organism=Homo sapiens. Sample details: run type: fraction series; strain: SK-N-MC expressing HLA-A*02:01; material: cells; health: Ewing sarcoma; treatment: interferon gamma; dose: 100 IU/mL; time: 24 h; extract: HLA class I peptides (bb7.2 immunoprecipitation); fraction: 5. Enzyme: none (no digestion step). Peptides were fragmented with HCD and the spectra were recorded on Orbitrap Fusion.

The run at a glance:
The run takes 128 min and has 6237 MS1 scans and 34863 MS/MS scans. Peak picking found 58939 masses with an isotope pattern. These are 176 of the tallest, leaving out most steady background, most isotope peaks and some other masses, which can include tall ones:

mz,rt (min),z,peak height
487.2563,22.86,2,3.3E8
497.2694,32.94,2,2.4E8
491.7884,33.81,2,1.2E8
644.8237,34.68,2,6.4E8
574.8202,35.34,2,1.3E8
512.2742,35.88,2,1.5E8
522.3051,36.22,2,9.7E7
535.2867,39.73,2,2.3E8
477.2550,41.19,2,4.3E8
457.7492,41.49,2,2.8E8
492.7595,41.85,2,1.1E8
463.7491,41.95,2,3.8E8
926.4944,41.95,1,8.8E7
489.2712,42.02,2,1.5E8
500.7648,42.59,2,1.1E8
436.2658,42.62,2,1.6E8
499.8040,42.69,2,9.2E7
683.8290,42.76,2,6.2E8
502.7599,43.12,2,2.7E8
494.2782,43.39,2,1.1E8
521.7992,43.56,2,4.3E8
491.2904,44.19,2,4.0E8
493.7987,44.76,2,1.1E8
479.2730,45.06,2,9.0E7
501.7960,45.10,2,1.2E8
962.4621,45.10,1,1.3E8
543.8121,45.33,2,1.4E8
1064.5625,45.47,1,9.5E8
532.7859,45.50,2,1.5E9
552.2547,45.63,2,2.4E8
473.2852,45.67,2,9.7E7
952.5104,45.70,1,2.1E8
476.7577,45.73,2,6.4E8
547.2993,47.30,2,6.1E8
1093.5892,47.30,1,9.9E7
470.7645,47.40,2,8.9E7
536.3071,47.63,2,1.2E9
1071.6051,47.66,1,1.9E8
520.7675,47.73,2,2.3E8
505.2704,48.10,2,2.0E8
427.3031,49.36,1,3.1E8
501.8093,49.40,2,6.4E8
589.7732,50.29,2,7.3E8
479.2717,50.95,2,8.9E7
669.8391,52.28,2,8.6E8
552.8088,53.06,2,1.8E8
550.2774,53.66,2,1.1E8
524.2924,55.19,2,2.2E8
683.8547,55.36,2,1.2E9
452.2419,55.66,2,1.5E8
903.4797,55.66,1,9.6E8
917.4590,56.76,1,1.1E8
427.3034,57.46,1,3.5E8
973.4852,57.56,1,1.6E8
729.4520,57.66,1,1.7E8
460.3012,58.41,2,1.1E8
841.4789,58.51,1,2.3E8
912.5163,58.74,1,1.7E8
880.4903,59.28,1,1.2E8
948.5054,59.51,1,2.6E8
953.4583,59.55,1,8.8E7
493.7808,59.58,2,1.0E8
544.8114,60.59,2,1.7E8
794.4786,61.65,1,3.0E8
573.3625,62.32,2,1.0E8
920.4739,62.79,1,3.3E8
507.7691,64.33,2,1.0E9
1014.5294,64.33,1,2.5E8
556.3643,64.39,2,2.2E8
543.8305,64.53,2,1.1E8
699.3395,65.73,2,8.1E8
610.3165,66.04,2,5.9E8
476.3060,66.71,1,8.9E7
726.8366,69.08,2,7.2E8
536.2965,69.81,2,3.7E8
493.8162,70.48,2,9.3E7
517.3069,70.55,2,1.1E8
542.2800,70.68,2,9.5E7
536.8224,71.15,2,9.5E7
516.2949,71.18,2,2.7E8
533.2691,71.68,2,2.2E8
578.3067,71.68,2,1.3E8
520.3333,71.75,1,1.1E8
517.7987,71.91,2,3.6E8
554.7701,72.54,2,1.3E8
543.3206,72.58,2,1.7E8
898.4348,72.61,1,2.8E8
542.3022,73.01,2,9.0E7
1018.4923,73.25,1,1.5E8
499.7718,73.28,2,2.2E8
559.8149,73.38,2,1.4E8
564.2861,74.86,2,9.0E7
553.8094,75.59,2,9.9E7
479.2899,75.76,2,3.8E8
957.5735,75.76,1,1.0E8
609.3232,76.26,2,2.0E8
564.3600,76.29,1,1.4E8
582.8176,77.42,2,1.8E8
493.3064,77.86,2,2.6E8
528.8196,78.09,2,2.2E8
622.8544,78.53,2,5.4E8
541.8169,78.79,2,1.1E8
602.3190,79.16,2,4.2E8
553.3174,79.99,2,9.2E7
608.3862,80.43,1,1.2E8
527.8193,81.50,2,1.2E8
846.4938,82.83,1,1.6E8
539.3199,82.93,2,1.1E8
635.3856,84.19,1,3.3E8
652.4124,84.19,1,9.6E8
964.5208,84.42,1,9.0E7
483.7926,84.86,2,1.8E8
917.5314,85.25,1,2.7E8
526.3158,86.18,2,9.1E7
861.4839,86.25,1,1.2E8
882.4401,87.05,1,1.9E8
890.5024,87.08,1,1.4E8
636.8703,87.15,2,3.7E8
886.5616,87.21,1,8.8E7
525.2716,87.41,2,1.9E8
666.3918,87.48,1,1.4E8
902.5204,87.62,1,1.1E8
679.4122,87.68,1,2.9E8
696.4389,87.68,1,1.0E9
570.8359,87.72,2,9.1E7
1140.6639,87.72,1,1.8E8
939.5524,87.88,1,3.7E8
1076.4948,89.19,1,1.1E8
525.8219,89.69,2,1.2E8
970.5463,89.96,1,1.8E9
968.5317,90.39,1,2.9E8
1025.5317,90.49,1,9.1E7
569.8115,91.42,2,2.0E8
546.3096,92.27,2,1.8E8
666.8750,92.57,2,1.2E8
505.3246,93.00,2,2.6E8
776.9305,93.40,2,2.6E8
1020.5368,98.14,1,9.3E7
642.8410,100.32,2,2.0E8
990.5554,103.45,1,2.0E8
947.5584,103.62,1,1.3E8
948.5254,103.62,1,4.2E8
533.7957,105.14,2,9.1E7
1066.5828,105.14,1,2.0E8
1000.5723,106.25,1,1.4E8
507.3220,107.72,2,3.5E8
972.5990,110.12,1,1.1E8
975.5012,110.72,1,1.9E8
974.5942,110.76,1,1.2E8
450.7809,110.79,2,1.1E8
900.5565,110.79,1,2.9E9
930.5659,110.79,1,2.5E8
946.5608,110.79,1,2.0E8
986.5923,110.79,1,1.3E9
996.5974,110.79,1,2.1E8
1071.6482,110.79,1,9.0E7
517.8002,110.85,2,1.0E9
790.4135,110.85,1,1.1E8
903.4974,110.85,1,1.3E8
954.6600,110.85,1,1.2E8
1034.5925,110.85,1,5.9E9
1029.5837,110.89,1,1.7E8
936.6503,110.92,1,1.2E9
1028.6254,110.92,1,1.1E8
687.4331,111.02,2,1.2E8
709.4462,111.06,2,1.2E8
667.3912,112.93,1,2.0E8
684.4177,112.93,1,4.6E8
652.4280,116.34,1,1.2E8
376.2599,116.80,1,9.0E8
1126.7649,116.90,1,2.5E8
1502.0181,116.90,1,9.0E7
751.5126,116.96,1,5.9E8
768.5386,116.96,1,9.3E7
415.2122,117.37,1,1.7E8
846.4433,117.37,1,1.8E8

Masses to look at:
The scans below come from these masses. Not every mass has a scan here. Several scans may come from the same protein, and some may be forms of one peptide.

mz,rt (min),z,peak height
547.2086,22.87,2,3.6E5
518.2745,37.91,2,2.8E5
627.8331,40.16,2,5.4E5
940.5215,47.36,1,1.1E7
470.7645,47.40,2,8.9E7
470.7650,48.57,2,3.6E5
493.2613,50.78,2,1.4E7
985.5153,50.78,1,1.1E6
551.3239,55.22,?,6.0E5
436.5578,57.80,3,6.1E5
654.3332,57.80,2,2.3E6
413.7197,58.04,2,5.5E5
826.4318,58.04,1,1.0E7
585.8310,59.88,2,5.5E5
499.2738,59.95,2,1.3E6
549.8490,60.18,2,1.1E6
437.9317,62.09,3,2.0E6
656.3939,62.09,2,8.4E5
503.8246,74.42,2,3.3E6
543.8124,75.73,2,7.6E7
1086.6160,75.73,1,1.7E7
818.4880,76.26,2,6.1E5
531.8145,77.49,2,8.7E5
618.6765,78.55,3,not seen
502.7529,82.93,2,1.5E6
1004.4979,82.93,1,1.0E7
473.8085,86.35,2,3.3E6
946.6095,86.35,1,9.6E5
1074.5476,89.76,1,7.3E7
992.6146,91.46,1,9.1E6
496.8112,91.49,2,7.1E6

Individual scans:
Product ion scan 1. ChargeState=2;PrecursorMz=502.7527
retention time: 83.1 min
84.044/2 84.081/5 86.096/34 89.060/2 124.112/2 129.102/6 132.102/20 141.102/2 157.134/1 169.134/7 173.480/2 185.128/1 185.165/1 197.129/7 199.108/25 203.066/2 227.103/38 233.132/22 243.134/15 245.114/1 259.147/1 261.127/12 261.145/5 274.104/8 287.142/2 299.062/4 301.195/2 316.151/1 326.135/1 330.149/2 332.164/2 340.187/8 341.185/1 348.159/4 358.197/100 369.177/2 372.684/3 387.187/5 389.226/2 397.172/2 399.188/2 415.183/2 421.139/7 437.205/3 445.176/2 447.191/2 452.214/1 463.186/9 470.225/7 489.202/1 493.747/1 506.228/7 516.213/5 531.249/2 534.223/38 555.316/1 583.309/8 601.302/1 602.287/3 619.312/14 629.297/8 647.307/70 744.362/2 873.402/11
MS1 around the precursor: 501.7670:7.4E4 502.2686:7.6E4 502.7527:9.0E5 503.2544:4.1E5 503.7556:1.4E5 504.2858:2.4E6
Ion assignments:
132.102  y1 +L
261.145  y2 +E
358.197  y3 +P
261.127  b2 +M[Oxidation]I
348.159  b3 +S
463.186  b4 +D
534.223  b5 +A
647.307  b6 +I
744.362  b7 +P
873.402  b8 +E
243.134  y2-H2O
340.187  y3-H2O
197.129  b2-CH4SO
330.149  b3-H2O
399.188  b4-CH4SO
445.176  b4-H2O
470.225  b5-CH4SO
516.213  b5-H2O
583.309  b6-CH4SO
629.297  b6-H2O
233.132  a2
506.228  a5
619.312  a6
493.747  p-H2O^2
157.134  int AI-CO
185.128  int AI
199.108  int PE-CO
203.066  int SD
227.103  int PE
274.104  int SDA
316.151  int ISD
387.187  int ISDA
84.044  E-H2O immonium
86.096  L/I immonium
Candidate: M[Oxidation]ISDAIPEL, 0.99
Protein: Malate dehydrogenase, mitochondrial (MDH2, P40926)

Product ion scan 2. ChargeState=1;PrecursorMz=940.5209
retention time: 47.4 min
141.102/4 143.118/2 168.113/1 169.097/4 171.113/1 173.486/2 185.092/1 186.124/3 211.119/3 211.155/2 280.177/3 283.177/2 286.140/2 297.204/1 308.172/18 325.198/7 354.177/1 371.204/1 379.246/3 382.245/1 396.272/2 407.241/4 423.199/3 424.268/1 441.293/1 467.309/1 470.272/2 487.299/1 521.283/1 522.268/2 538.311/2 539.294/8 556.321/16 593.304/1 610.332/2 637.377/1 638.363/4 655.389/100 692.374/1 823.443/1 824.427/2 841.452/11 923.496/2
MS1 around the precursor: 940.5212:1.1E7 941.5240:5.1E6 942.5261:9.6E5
Ion assignments:
487.299  y4
655.389  y6 +PA
171.113  b2 +GL
286.140  b3 +D
610.332  b6 +PAR
823.443  b8 +VN
470.272  y4-NH3
638.363  y6-NH3
593.304  b6-NH3
692.374  b7-NH3
143.118  a2
923.496  p-NH3
141.102  int PA-CO
169.097  int PA
325.198  int PAR
424.268  int PARV
538.311  int PARVN
Candidate: GLDPARVNV, 0.99
Protein: Malate dehydrogenase, mitochondrial (MDH2, P40926)

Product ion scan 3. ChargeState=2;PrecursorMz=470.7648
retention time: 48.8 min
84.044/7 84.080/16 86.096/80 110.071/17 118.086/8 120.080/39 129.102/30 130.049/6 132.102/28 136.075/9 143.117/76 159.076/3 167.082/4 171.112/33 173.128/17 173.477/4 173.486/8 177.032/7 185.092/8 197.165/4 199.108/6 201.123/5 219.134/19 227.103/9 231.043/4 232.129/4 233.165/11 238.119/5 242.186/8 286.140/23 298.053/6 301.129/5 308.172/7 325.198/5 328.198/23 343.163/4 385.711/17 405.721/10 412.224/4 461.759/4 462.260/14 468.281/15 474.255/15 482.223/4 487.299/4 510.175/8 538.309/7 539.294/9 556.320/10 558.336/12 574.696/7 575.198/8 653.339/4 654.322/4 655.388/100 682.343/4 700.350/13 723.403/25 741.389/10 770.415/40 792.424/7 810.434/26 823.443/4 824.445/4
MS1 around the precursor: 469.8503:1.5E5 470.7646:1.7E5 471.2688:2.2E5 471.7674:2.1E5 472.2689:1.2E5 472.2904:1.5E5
Same neutral mass as scan 2, in a different charge state. Shared peaks include that scan's b2, b3, b8, y4 and y6.
Ion assignments:
118.086  y1 +V
232.129  y2 +N
487.299  y4 +RV
558.336  y5 +A
655.388  y6 +P
328.198  y6^2
770.415  y7 +D
385.711  y7^2
171.112  b2 +GL
286.140  b3 +D
823.443  b8
412.224  b8^2
143.117  a2
461.759  p-H2O^2
325.198  int PAR
538.309  int PARVN
86.096  L/I immonium
824.445  b8 M+1
Candidate: GLDPARVNV, 0.99
Protein: Malate dehydrogenase, mitochondrial (MDH2, P40926)

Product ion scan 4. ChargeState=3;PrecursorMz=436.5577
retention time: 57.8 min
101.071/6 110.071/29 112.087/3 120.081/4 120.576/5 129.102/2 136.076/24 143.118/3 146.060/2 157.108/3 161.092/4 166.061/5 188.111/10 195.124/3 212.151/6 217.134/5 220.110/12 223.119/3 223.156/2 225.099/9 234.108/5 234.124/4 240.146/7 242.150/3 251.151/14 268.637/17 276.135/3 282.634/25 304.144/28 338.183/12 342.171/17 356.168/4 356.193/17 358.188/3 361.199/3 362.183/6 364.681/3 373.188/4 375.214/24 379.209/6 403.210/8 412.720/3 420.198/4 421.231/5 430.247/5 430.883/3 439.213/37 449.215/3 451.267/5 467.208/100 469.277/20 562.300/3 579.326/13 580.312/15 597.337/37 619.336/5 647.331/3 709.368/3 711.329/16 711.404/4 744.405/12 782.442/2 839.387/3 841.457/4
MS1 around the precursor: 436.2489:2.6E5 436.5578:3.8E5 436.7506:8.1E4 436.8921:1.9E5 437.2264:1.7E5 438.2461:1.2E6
Ion assignments:
356.193  y3 +HSI
469.277  y4 +I
597.337  y5 +Q
744.405  y6 +F
841.457  y7 +P
421.231  y7^2
304.144  b2 +RM[Oxidation]
467.208  b3 +Y
234.108  b3^2
282.634  b4^2 +P
711.329  b5 +F
356.168  b5^2
839.387  b6 +Q
420.198  b6^2
338.183  y3-H2O
451.267  y4-H2O
579.326  y5-H2O
580.312  y5-NH3
412.720  y7-NH3^2
240.146  b2-CH4SO
403.210  b3-CH4SO
647.331  b5-CH4SO
439.213  a3
430.883  p-NH3^3
223.156  int IH-CO
225.099  int HS
242.150  int QI
251.151  int IH
276.135  int FQ
373.188  int PFQ
379.209  int QIH
101.071  Q immonium
110.071  H immonium
112.087  R-NH3 immonium
120.081  F immonium
136.076  Y immonium
Candidate: RM[Oxidation]YPFQIHSI, 0.99
Protein: Phosphatidate cytidylyltransferase 2 (CDS2, O95674)

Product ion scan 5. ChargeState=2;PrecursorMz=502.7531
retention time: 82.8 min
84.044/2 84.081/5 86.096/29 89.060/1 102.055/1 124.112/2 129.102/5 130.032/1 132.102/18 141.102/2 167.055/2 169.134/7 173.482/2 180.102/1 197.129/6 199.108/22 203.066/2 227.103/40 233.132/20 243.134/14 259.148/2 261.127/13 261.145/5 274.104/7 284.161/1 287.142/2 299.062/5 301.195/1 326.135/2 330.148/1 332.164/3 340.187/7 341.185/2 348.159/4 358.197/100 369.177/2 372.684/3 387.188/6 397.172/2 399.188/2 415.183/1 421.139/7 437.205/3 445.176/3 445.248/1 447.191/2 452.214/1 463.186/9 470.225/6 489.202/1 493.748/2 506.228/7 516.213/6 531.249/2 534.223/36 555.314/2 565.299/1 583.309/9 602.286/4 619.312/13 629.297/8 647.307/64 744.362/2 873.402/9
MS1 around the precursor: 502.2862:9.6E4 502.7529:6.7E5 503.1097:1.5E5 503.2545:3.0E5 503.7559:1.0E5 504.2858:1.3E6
Same precursor as scan 1 and at about the same time. Recurring here: scan 1's b4, b5, b6, b7, b8, y1, y2 and y3.
Ion assignments:
132.102  y1 +L
261.145  y2 +E
358.197  y3 +P
261.127  b2 +M[Oxidation]I
348.159  b3 +S
463.186  b4 +D
534.223  b5 +A
647.307  b6 +I
744.362  b7 +P
873.402  b8 +E
243.134  y2-H2O
340.187  y3-H2O
197.129  b2-CH4SO
284.161  b3-CH4SO
330.148  b3-H2O
399.188  b4-CH4SO
445.176  b4-H2O
470.225  b5-CH4SO
516.213  b5-H2O
583.309  b6-CH4SO
629.297  b6-H2O
233.132  a2
506.228  a5
619.312  a6
493.748  p-H2O^2
199.108  int PE-CO
203.066  int SD
227.103  int PE
274.104  int SDA
387.188  int ISDA
84.044  E-H2O immonium
86.096  L/I immonium
102.055  E immonium
Candidate: M[Oxidation]ISDAIPEL, 0.99
Protein: Malate dehydrogenase, mitochondrial (MDH2, P40926)

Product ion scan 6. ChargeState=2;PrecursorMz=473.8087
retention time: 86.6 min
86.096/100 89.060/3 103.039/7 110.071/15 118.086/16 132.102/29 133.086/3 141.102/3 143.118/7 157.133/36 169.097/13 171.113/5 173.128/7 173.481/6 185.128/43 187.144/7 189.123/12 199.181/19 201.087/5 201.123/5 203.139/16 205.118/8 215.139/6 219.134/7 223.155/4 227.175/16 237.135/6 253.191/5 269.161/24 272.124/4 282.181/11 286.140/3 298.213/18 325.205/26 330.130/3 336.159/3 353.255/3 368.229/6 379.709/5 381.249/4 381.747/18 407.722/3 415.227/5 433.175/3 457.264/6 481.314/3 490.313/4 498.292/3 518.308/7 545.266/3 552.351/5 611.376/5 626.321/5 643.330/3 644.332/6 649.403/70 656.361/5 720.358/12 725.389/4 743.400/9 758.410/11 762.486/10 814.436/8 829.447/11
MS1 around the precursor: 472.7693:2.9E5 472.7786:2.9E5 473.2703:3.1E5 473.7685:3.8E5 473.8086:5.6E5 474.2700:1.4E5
Ion assignments:
269.161  y2 +LH
368.229  y3 +V
481.314  y4 +L
552.351  y5 +A
762.486  y7 +PL
381.747  y7^2
185.128  b2 +AL
282.181  b3 +P
157.133  a2
298.213  int LAL
86.096  L/I immonium
110.071  H immonium
Candidate: ALPLALVLH, 0.95
Protein: Thymidine phosphorylase (TYMP, P19971)
Apparently also in the isolation window: LLVGDLM[Oxidation]AV, 2+, precursor 473.77. Ions: y1 118.086, y2 189.123, b2 227.175, y3 336.159, b5 498.292, b6 611.376, y7 720.358, b7 758.410, b8 829.447

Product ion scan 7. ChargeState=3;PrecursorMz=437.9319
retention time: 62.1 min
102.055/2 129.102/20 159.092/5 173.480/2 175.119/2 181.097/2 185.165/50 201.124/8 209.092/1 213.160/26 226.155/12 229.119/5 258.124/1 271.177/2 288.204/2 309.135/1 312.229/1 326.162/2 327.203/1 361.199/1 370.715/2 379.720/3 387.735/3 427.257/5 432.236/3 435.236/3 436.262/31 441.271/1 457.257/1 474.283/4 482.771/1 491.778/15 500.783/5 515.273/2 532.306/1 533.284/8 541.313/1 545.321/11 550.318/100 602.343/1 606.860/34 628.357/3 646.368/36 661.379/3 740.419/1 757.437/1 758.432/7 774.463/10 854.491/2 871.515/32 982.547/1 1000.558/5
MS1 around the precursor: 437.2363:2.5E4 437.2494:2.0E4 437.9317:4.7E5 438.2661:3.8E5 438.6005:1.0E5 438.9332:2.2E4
Ion assignments:
288.204  y2 +RL
474.283  y3 +W
545.321  y4 +A
646.368  y5 +T
774.463  y6 +K
387.735  y6^2
871.515  y7 +P
436.262  y7^2
1000.558  y8 +E
500.783  y8^2
550.318  y9^2 +V
606.860  y10^2 +L
213.160  b2 +VL
312.229  b3 +V
441.271  b4 +E
271.177  y2-NH3
457.257  y3-NH3
628.357  y5-H2O
757.437  y6-NH3
854.491  y7-NH3
427.257  y7-H2O^2
982.547  y8-H2O
491.778  y8-H2O^2
541.313  y9-H2O^2
185.165  a2
201.124  int VE-CO
226.155  int PK
229.119  int VE
258.124  int AW
327.203  int PKT
515.273  int TAWR
740.419  int PKTAWR
102.055  E immonium
159.092  W immonium
Candidate: VLVEPKTAWRL, 0.99
Protein: 2',3'-cyclic-nucleotide 3'-phosphodiesterase (CNP, P09543)

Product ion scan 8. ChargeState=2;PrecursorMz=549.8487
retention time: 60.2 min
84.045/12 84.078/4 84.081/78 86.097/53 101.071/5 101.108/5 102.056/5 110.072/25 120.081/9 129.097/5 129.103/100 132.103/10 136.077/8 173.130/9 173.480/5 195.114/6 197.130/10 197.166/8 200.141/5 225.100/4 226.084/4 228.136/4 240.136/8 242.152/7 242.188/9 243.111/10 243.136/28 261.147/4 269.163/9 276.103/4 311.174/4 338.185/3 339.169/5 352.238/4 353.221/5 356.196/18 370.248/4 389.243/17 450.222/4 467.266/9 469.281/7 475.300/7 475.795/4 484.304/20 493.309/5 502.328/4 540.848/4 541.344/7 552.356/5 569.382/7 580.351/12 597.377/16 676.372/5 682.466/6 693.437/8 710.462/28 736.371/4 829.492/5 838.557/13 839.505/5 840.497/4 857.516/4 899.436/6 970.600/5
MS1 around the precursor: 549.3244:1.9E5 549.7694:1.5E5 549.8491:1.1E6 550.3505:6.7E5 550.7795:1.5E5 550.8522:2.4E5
Ion assignments:
132.103  y1 +L
261.147  y2 +E
389.243  y3 +K
502.328  y4 +I
857.516  y7 +QNI
970.600  y8 +L
242.188  b2 +KL
370.248  b3 +Q
597.377  b5 +NI
710.462  b6 +I
838.557  b7 +K
484.304  b8^2 +E
243.136  y2-H2O
839.505  y7-H2O
840.497  y7-NH3
352.238  b3-H2O
353.221  b3-NH3
467.266  b4-NH3
580.351  b5-NH3
693.437  b6-NH3
475.300  b8-H2O^2
475.795  b8-NH3^2
101.108  a1
569.382  a5
682.466  a6
540.848  p-H2O^2
541.344  p-NH3^2
200.141  int NI-CO
228.136  int NI
242.152  int LQ
243.111  int QN
356.196  int LQN
469.281  int LQNI
84.045  E-H2O immonium
84.081  K-NH3 immonium
86.097  L/I immonium
101.071  Q immonium
102.056  E immonium
Candidate: KLQNIIKEL, 0.99
Protein: Thyroid receptor-interacting protein 11 (TRIP11, Q15643)

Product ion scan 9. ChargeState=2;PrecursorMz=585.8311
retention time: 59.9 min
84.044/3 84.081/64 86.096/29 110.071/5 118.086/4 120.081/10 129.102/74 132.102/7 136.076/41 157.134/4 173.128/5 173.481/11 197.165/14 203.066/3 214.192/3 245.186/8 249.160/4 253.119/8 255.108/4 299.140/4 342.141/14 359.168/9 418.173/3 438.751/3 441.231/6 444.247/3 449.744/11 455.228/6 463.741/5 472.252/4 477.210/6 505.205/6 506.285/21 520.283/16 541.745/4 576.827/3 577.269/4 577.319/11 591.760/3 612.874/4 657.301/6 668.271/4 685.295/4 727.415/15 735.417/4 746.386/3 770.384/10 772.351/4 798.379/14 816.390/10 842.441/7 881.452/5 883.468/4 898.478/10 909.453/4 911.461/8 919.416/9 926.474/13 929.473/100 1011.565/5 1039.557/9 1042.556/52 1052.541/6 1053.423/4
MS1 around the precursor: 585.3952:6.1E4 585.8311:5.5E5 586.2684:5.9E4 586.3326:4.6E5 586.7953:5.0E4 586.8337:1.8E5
Ion assignments:
132.102  y1 +L
245.186  y2 +L
727.415  y5 +RYY
842.441  y6 +D
929.473  y7 +S
1042.556  y8 +I
444.247  b4
926.474  b7 +RYY
463.741  b7^2
1039.557  b8 +L
520.283  b8^2
911.461  y7-H2O
746.386  b6-NH3
909.453  b7-NH3
455.228  b7-NH3^2
214.192  a2
898.478  a7
1011.565  a8
576.827  p-H2O^2
577.319  p-NH3^2
203.066  int SD
359.168  int SDR
472.252  int ISDR
84.081  K-NH3 immonium
86.096  L/I immonium
136.076  Y immonium
Candidate: KISDRYYLL, 0.99
Protein: LIM/homeobox protein Lhx9 (LHX9, Q9NQ69) (or a close relative)

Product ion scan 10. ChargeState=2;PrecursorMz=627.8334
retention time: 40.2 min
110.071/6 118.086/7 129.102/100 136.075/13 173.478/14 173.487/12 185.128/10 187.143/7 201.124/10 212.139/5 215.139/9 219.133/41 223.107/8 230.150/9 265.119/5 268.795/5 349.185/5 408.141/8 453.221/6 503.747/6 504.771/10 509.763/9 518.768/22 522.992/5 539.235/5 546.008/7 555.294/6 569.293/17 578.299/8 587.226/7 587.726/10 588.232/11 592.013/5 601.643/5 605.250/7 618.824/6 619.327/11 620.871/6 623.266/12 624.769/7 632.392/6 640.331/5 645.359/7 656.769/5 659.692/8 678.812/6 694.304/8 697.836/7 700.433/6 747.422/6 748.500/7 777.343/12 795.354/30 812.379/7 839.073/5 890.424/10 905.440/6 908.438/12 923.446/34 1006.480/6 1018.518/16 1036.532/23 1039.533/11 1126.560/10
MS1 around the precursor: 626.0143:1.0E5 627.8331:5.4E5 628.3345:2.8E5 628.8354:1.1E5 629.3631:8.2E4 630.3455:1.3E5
Ion assignments:
118.086  y1 +V
219.133  y2 +T
632.392  y6
747.422  y7 +D
1039.533  y9 +YE
1126.560  y10 +S
623.266  b5
694.304  b6 +A
795.354  b7 +T
923.446  b8 +K
1036.532  b9 +I
518.768  b9^2
569.293  b10^2 +T
201.124  y2-H2O
605.250  b5-H2O
777.343  b7-H2O
905.440  b8-H2O
453.221  b8-H2O^2
1018.518  b9-H2O
509.763  b9-H2O^2
618.824  p-H2O^2
187.143  int IT-CO
212.139  int TK-H2O
215.139  int IT
230.150  int TK
408.141  int YED
136.075  Y immonium
Candidate: KSYEDATKITV, 0.99
Protein: Replication protein A 70 kDa DNA-binding subunit (RPA1, P27694)

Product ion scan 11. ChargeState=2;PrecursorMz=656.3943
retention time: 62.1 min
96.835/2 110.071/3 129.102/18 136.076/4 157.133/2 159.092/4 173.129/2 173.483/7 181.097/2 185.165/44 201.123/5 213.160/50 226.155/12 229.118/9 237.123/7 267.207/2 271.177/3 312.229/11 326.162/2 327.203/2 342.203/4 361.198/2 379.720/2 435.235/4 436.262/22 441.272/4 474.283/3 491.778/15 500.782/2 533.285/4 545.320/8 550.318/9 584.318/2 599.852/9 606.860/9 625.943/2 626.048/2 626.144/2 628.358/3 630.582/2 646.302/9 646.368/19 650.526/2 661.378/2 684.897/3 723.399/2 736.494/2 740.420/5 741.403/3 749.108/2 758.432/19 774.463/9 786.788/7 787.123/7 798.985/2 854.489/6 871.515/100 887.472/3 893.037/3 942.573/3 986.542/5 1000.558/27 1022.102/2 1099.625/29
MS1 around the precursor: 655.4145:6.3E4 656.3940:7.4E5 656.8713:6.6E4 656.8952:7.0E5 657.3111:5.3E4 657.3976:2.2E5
The same neutral mass as scan 7, at another charge and at about the same time. The peaks in common include that scan's y5, y6, y7, y7^2, y8, y8^2, y9^2 and y10^2.
Ion assignments:
474.283  y3 +WRL
545.320  y4 +A
646.368  y5 +T
774.463  y6 +K
871.515  y7 +P
436.262  y7^2
1000.558  y8 +E
500.782  y8^2
1099.625  y9 +V
550.318  y9^2
606.860  y10^2 +L
213.160  b2 +VL
312.229  b3 +V
441.272  b4 +E
271.177  y2-NH3
628.358  y5-H2O
854.489  y7-NH3
491.778  y8-H2O^2
185.165  a2
201.123  int VE-CO
226.155  int PK
229.118  int VE
327.203  int PKT
342.203  int LVE
584.318  int PKTAW
740.420  int PKTAWR
159.092  W immonium
Candidate: VLVEPKTAWRL, 0.99
Protein: 2',3'-cyclic-nucleotide 3'-phosphodiesterase (CNP, P09543)

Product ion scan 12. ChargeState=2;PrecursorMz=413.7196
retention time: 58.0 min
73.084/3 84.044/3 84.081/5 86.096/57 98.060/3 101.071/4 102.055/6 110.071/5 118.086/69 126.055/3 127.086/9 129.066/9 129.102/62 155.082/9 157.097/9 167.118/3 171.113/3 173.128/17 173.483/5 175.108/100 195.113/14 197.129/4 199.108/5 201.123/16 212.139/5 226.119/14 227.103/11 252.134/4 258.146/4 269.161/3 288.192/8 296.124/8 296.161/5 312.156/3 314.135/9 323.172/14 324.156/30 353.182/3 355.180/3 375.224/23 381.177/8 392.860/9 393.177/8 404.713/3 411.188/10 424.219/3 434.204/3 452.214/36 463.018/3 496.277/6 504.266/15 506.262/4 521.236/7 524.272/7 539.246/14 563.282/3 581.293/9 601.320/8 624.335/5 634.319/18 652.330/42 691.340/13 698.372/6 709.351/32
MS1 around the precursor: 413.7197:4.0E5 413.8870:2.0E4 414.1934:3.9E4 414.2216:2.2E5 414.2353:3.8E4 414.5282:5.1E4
Ion assignments:
118.086  y1 +V
175.108  y2 +G
288.192  y3 +L
375.224  y4 +S
504.266  y5 +E
601.320  y6 +P
698.372  y7 +P
129.066  b2 +AG
226.119  b3 +P
323.172  b4 +P
452.214  b5 +E
539.246  b6 +S
652.330  b7 +L
709.351  b8 +G
157.097  y2-H2O
434.204  b5-H2O
521.236  b6-H2O
634.319  b7-H2O
691.340  b8-H2O
101.071  a2
424.219  a5
624.335  a7
404.713  p-H2O^2
127.086  int GP-CO
155.082  int GP
167.118  int PP-CO
171.113  int LG
173.128  int SL-CO
195.113  int PP
199.108  int PE-CO
201.123  int SL
227.103  int PE
252.134  int GPP
258.146  int SLG
296.124  int PES-H2O
314.135  int PES
324.156  int PPE
381.177  int GPPE
411.188  int PPES
524.272  int PPESL
581.293  int PPESLG
84.044  E-H2O immonium
86.096  L/I immonium
102.055  E immonium
Candidate: AGPPESLGV, 0.99
Protein: Nuclear receptor corepressor 2 (NCOR2, Q9Y618)

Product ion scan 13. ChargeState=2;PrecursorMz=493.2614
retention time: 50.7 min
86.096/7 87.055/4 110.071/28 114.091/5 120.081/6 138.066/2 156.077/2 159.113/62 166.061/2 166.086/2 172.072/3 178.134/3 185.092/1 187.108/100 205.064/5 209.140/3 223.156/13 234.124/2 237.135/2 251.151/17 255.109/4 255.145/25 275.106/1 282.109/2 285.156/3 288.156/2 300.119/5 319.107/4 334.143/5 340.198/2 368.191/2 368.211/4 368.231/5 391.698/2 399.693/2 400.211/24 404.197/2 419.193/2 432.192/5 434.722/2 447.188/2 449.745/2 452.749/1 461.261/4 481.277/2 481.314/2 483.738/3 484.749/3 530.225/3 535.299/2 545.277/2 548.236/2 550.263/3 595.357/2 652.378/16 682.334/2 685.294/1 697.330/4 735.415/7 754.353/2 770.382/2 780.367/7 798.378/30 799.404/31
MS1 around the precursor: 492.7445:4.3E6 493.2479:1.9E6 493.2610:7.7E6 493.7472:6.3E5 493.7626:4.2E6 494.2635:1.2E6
Ion assignments:
255.145  y2 +HV
368.231  y3 +I
481.314  y4 +I
595.357  y5 +N
652.378  y6 +G
400.211  y7^2 +M[Oxidation]
449.745  y8^2 +V
187.108  b2 +SV
334.143  b3 +M[Oxidation]
434.722  b8^2
237.135  y2-H2O
735.415  y7-CH4SO
368.211  y7-CH4SO^2
391.698  y7-NH3^2
159.113  a2
461.261  p-CH4SO^2
484.749  p-NH3^2
172.072  int GN
205.064  int M[Oxidation]G
223.156  int IH-CO
251.151  int IH
285.156  int GNI
319.107  int M[Oxidation]GN
432.192  int M[Oxidation]GNI
86.096  L/I immonium
87.055  N immonium
110.071  H immonium
Candidate: SVM[Oxidation]GNIIHV, 0.99
Protein: Histone-lysine N-methyltransferase SETD1B (SETD1B, Q9UPS6)

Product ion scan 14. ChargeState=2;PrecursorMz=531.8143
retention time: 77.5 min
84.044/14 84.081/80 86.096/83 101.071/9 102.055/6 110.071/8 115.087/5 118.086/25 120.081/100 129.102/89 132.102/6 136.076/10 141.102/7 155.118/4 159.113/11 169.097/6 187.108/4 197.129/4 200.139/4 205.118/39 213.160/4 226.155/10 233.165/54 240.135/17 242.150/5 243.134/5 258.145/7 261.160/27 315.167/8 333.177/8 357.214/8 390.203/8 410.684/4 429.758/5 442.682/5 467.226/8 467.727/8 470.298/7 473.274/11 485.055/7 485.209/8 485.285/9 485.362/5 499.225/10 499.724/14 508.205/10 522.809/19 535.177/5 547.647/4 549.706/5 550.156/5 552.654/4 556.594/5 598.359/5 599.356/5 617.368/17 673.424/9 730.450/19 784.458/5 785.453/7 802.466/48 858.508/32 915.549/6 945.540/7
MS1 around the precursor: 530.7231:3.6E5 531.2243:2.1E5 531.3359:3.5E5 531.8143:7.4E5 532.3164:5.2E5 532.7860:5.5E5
Ion assignments:
118.086  y1 +V
205.118  y2 +S
333.177  y3 +Q
673.424  y6 +KVL
802.466  y7 +E
915.549  y8 +L
261.160  b2 +FL
390.203  b3 +E
617.368  b5 +KV
730.450  b6 +L
858.508  b7 +Q
429.758  b7^2
945.540  b8 +S
473.274  b8^2
187.108  y2-H2O
315.167  y3-H2O
784.458  y7-H2O
599.356  b5-H2O
357.214  b6-NH3^2
233.165  a2
522.809  p-H2O^2
213.160  int VL
240.135  int EK-H2O
242.150  int LQ
243.134  int LE
258.145  int EK
470.298  int LEKV
84.044  E-H2O immonium
84.081  K-NH3 immonium
86.096  L/I immonium
101.071  Q immonium
102.055  E immonium
120.081  F immonium
Candidate: FLEKVLQSV, 0.99
Protein: Sorting nexin-11 (SNX11, Q9Y5W9)

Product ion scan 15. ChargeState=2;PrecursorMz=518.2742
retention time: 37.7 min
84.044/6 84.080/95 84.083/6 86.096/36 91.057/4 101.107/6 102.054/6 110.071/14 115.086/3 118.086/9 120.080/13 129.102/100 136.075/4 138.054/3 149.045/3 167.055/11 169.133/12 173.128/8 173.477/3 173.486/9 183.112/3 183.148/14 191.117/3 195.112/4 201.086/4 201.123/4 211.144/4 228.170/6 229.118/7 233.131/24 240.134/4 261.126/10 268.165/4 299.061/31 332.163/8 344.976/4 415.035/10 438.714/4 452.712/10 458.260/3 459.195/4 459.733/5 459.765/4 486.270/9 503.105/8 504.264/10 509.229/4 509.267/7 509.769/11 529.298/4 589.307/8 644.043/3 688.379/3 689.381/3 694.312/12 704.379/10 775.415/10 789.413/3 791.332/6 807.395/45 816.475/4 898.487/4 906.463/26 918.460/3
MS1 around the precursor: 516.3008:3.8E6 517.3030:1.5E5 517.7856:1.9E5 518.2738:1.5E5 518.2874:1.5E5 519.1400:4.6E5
Ion assignments:
118.086  y1 +V
504.264  y4 +KEE
704.379  y6 +TV
775.415  y7 +A
261.126  b2 +M[Oxidation]L
332.163  b3 +A
789.413  b7
918.460  b8 +E
459.733  b8^2
229.118  y2-H2O
268.165  b3-CH4SO
233.131  a2
486.270  p-CH4SO^2
509.267  p-H2O^2
458.260  int TVKE
84.044  E-H2O immonium
84.080  K-NH3 immonium
86.096  L/I immonium
101.107  K immonium
102.054  E immonium
Candidate: M[Oxidation]LATVKEEV, 0.99
Protein: Protein ITPRID2 (ITPRID2, P28290)

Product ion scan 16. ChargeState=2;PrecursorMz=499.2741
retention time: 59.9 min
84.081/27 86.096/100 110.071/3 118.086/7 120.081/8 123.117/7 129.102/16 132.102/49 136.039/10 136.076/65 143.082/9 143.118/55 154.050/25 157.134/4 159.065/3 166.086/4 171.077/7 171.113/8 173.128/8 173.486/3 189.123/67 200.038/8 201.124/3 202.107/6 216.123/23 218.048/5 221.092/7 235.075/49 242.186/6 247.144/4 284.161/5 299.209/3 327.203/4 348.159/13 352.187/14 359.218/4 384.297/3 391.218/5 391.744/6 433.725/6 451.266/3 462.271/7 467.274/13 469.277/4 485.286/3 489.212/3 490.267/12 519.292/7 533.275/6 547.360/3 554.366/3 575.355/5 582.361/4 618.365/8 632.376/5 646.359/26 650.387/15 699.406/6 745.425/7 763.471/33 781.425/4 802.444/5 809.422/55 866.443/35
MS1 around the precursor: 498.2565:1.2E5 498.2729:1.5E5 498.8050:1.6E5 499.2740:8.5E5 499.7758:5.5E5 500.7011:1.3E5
Ion assignments:
132.102  y1 +I
189.123  y2 +G
352.187  y3 +Y
650.387  y6 +KGL
348.159  b3 +TM[Oxidation]V
533.275  b5 +KG
646.359  b6 +L
809.422  b7 +Y
866.443  b8 +G
433.725  b8^2
171.113  y2-H2O
284.161  b3-CH4SO
469.277  b5-CH4SO
582.361  b6-CH4SO
745.425  b7-CH4SO
802.444  b8-CH4SO
221.092  a2
618.365  a6
781.425  a7
467.274  p-CH4SO^2
490.267  p-H2O^2
299.209  int KGL
462.271  int KGLY
84.081  K-NH3 immonium
86.096  L/I immonium
136.076  Y immonium
Candidate: TM[Oxidation]VKGLYGI, 0.98
Protein: L-lactate dehydrogenase C chain (LDHC, P07864)

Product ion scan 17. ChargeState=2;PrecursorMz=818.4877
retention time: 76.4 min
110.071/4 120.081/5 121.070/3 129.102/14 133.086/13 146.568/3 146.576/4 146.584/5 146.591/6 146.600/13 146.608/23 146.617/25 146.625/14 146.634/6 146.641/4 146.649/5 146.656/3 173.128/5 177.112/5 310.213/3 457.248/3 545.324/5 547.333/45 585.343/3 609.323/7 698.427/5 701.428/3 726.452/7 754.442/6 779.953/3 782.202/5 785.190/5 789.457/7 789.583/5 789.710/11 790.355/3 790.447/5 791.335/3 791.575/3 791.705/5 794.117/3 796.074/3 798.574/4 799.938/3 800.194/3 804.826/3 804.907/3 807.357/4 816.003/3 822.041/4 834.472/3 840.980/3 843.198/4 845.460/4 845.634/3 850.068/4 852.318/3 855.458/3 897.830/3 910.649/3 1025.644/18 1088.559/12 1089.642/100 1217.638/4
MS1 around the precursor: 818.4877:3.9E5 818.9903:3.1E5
Ion assignments: -
Candidate: no reliable match

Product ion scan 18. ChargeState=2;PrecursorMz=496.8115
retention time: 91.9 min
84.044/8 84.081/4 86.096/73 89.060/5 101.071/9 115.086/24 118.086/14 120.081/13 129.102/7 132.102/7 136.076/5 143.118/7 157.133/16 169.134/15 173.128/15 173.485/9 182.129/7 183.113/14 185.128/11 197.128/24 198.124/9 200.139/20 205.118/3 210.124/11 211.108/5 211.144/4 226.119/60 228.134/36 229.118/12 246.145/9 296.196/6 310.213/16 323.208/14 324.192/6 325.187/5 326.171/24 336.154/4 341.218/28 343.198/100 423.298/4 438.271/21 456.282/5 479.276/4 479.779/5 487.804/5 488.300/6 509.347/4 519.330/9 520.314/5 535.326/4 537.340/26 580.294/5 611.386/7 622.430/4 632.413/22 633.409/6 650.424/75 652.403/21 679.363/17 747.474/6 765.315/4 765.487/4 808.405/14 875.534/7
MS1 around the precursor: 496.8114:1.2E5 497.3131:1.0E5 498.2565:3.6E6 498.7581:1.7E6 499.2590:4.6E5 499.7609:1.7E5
Ion assignments:
118.086  y1 +V
246.145  y2 +Q
343.198  y3 +P
456.282  y4 +L
652.403  y6 +PV
765.487  y7 +I
228.134  b2 +QV
341.218  b3 +I
438.271  b4 +P
537.340  b5 +V
650.424  b6 +L
747.474  b7 +P
875.534  b8 +Q
229.118  y2-NH3
325.187  y3-H2O
326.171  y3-NH3
210.124  b2-H2O
211.108  b2-NH3
323.208  b3-H2O
324.192  b3-NH3
519.330  b5-H2O
520.314  b5-NH3
632.413  b6-H2O
101.071  a1
200.139  a2
509.347  a5
622.430  a6
487.804  p-H2O^2
488.300  p-NH3^2
169.134  int PV-CO
197.128  int PV
198.124  int PQ-CO
211.144  int IP
226.119  int PQ
310.213  int VIP
423.298  int IPVL
535.326  int PVLPQ
84.044  Q-NH3 immonium
86.096  L/I immonium
Candidate: QVIPVLPQV, 0.99
Protein: Protein cereblon (CRBN, Q96SW2)

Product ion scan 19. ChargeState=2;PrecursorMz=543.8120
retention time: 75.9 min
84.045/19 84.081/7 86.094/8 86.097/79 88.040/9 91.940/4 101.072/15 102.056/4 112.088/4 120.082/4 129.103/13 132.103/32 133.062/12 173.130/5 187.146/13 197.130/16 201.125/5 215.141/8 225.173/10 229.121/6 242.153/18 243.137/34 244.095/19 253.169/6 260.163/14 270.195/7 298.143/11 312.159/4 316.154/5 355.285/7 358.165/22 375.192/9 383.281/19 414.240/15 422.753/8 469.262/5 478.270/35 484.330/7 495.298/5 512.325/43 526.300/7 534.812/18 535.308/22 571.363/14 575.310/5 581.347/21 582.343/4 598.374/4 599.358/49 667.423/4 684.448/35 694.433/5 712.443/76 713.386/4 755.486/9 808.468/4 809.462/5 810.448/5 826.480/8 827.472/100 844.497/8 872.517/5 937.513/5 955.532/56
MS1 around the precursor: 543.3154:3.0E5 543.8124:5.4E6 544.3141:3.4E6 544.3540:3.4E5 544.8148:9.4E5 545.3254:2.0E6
Ion assignments:
132.103  y1 +L
260.163  y2 +Q
375.192  y3 +D
575.310  y5 +SL
270.195  b2 +RL
383.281  b3 +L
512.325  b4 +E
599.358  b5 +S
712.443  b6 +L
827.472  b7 +D
414.240  b7^2
955.532  b8 +Q
478.270  b8^2
242.153  y2-H2O
243.137  y2-NH3
358.165  y3-NH3
253.169  b2-NH3
495.298  b4-NH3
581.347  b5-H2O
694.433  b6-H2O
809.462  b7-H2O
810.448  b7-NH3
937.513  b8-H2O
469.262  b8-H2O^2
355.285  a3
484.330  a4
571.363  a5
684.448  a6
534.812  p-H2O^2
535.308  p-NH3^2
173.130  int SL-CO
201.125  int SL
229.121  int LD
244.095  int DQ
298.143  int SLD-H2O
316.154  int SLD
84.045  E-H2O immonium
86.097  L/I immonium
88.040  D immonium
101.072  Q immonium
102.056  E immonium
112.088  R-NH3 immonium
Candidate: RLLESLDQL, 0.99
Protein: BAG family molecular chaperone regulator 2 (BAG2, O95816)

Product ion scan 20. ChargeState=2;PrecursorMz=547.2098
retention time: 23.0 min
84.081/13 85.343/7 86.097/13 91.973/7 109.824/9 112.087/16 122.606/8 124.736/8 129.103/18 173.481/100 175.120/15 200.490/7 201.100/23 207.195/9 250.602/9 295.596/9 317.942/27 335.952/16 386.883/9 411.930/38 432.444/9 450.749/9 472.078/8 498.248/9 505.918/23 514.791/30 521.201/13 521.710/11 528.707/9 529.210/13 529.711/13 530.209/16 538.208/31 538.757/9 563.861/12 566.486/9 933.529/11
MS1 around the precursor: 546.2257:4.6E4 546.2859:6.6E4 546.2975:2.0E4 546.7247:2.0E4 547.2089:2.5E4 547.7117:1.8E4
Ion assignments: -
Candidate: no confident match

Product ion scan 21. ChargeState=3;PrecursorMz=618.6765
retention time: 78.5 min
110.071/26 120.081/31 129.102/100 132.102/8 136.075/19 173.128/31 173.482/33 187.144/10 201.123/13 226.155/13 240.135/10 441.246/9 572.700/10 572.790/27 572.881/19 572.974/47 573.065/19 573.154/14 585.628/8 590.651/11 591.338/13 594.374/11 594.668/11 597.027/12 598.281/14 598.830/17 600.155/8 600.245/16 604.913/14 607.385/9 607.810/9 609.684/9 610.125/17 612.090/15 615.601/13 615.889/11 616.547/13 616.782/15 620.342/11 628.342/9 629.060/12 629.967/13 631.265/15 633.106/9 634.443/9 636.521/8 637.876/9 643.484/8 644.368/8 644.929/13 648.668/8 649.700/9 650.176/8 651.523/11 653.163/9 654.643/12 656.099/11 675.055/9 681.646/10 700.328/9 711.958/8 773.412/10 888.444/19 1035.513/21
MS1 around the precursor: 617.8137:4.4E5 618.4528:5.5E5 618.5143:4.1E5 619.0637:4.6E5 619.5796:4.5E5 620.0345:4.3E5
Ion assignments: -
Candidate: no reliable match

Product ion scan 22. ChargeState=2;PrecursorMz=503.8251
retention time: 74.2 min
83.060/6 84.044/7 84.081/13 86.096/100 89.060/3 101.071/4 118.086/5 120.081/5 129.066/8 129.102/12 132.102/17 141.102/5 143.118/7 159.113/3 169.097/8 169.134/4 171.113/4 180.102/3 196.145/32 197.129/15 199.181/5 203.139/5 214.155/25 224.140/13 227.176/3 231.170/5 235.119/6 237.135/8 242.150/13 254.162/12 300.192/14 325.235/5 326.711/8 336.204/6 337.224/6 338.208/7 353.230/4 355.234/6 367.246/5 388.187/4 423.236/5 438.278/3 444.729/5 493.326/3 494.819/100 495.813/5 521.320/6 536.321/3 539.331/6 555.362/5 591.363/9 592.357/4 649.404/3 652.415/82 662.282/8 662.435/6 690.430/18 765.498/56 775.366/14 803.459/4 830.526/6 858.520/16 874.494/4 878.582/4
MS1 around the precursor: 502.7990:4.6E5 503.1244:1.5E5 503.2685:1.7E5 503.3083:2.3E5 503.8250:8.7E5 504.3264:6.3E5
Ion assignments:
132.102  y1 +L
203.139  y2 +A
300.192  y3 +P
555.362  y5 +RV
652.415  y6 +P
326.711  y6^2
765.498  y7 +L
878.582  y8 +I
242.150  b2 +QI
355.234  b3 +L
438.278  b8^2
224.140  b2-H2O
337.224  b3-H2O
338.208  b3-NH3
591.363  b5-NH3
690.430  b6-NH3
858.520  b8-NH3
101.071  a1
214.155  a2
494.819  p-H2O^2
141.102  int PA-CO
169.097  int PA
169.134  int VP-CO
197.129  int VP
199.181  int IL-CO
227.176  int IL
254.162  int PR
353.230  int PRV
367.246  int LPR
521.320  int PRVPA
84.044  Q-NH3 immonium
86.096  L/I immonium
Candidate: QILPRVPAL, 0.99
Protein: Zinc finger and SCAN domain-containing protein 5A (ZSCAN5A, Q9BUG6)

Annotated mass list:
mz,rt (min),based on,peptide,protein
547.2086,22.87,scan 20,unassigned,-
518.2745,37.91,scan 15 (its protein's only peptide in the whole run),M[Oxidation]LATVKEEV,ITPRID2 (rests on one peptide)
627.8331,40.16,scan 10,KSYEDATKITV,RPA1
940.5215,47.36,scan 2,GLDPARVNV,MDH2
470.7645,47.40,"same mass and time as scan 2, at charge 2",GLDPARVNV,MDH2
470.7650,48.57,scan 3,GLDPARVNV,MDH2
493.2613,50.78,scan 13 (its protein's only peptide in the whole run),SVM[Oxidation]GNIIHV,SETD1B (rests on one peptide)
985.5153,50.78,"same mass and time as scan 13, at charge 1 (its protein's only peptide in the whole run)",SVM[Oxidation]GNIIHV,SETD1B (rests on one peptide)
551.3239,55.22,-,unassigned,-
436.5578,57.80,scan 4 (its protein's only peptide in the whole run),RM[Oxidation]YPFQIHSI,CDS2 (rests on one peptide)
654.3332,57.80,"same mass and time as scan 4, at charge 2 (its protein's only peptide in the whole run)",RM[Oxidation]YPFQIHSI,CDS2 (rests on one peptide)
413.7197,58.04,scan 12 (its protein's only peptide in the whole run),AGPPESLGV,NCOR2 (rests on one peptide)
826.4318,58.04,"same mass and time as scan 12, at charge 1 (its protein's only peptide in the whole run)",AGPPESLGV,NCOR2 (rests on one peptide)
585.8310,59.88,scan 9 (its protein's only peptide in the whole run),KISDRYYLL,LHX9 (or a close relative) (rests on one peptide)
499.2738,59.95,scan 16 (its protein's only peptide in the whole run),TM[Oxidation]VKGLYGI,LDHC (rests on one peptide)
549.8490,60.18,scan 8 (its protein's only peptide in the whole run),KLQNIIKEL,TRIP11 (rests on one peptide)
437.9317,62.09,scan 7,VLVEPKTAWRL,CNP
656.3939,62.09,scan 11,VLVEPKTAWRL,CNP
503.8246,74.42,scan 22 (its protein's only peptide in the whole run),QILPRVPAL,ZSCAN5A (rests on one peptide)
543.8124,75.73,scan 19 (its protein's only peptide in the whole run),RLLESLDQL,BAG2 (rests on one peptide)
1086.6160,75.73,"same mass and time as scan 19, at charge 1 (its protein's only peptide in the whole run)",RLLESLDQL,BAG2 (rests on one peptide)
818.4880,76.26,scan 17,unassigned,-
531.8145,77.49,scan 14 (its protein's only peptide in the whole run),FLEKVLQSV,SNX11 (rests on one peptide)
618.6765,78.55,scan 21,unassigned,-
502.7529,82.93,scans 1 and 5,M[Oxidation]ISDAIPEL,MDH2
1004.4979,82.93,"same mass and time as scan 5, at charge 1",M[Oxidation]ISDAIPEL,MDH2
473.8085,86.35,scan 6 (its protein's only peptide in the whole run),ALPLALVLH,TYMP (rests on one peptide)
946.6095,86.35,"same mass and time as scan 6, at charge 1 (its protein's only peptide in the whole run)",ALPLALVLH,TYMP (rests on one peptide)
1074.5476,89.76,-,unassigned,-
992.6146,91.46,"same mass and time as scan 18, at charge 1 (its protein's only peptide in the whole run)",QVIPVLPQV,CRBN (rests on one peptide)
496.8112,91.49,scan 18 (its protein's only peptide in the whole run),QVIPVLPQV,CRBN (rests on one peptide)

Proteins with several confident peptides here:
- Scans 1, 2, 3 and 5: 2 peptides of Malate dehydrogenase, mitochondrial (MDH2, P40926). These scans cover residues 186-194 and 315-323 of its 338 residues.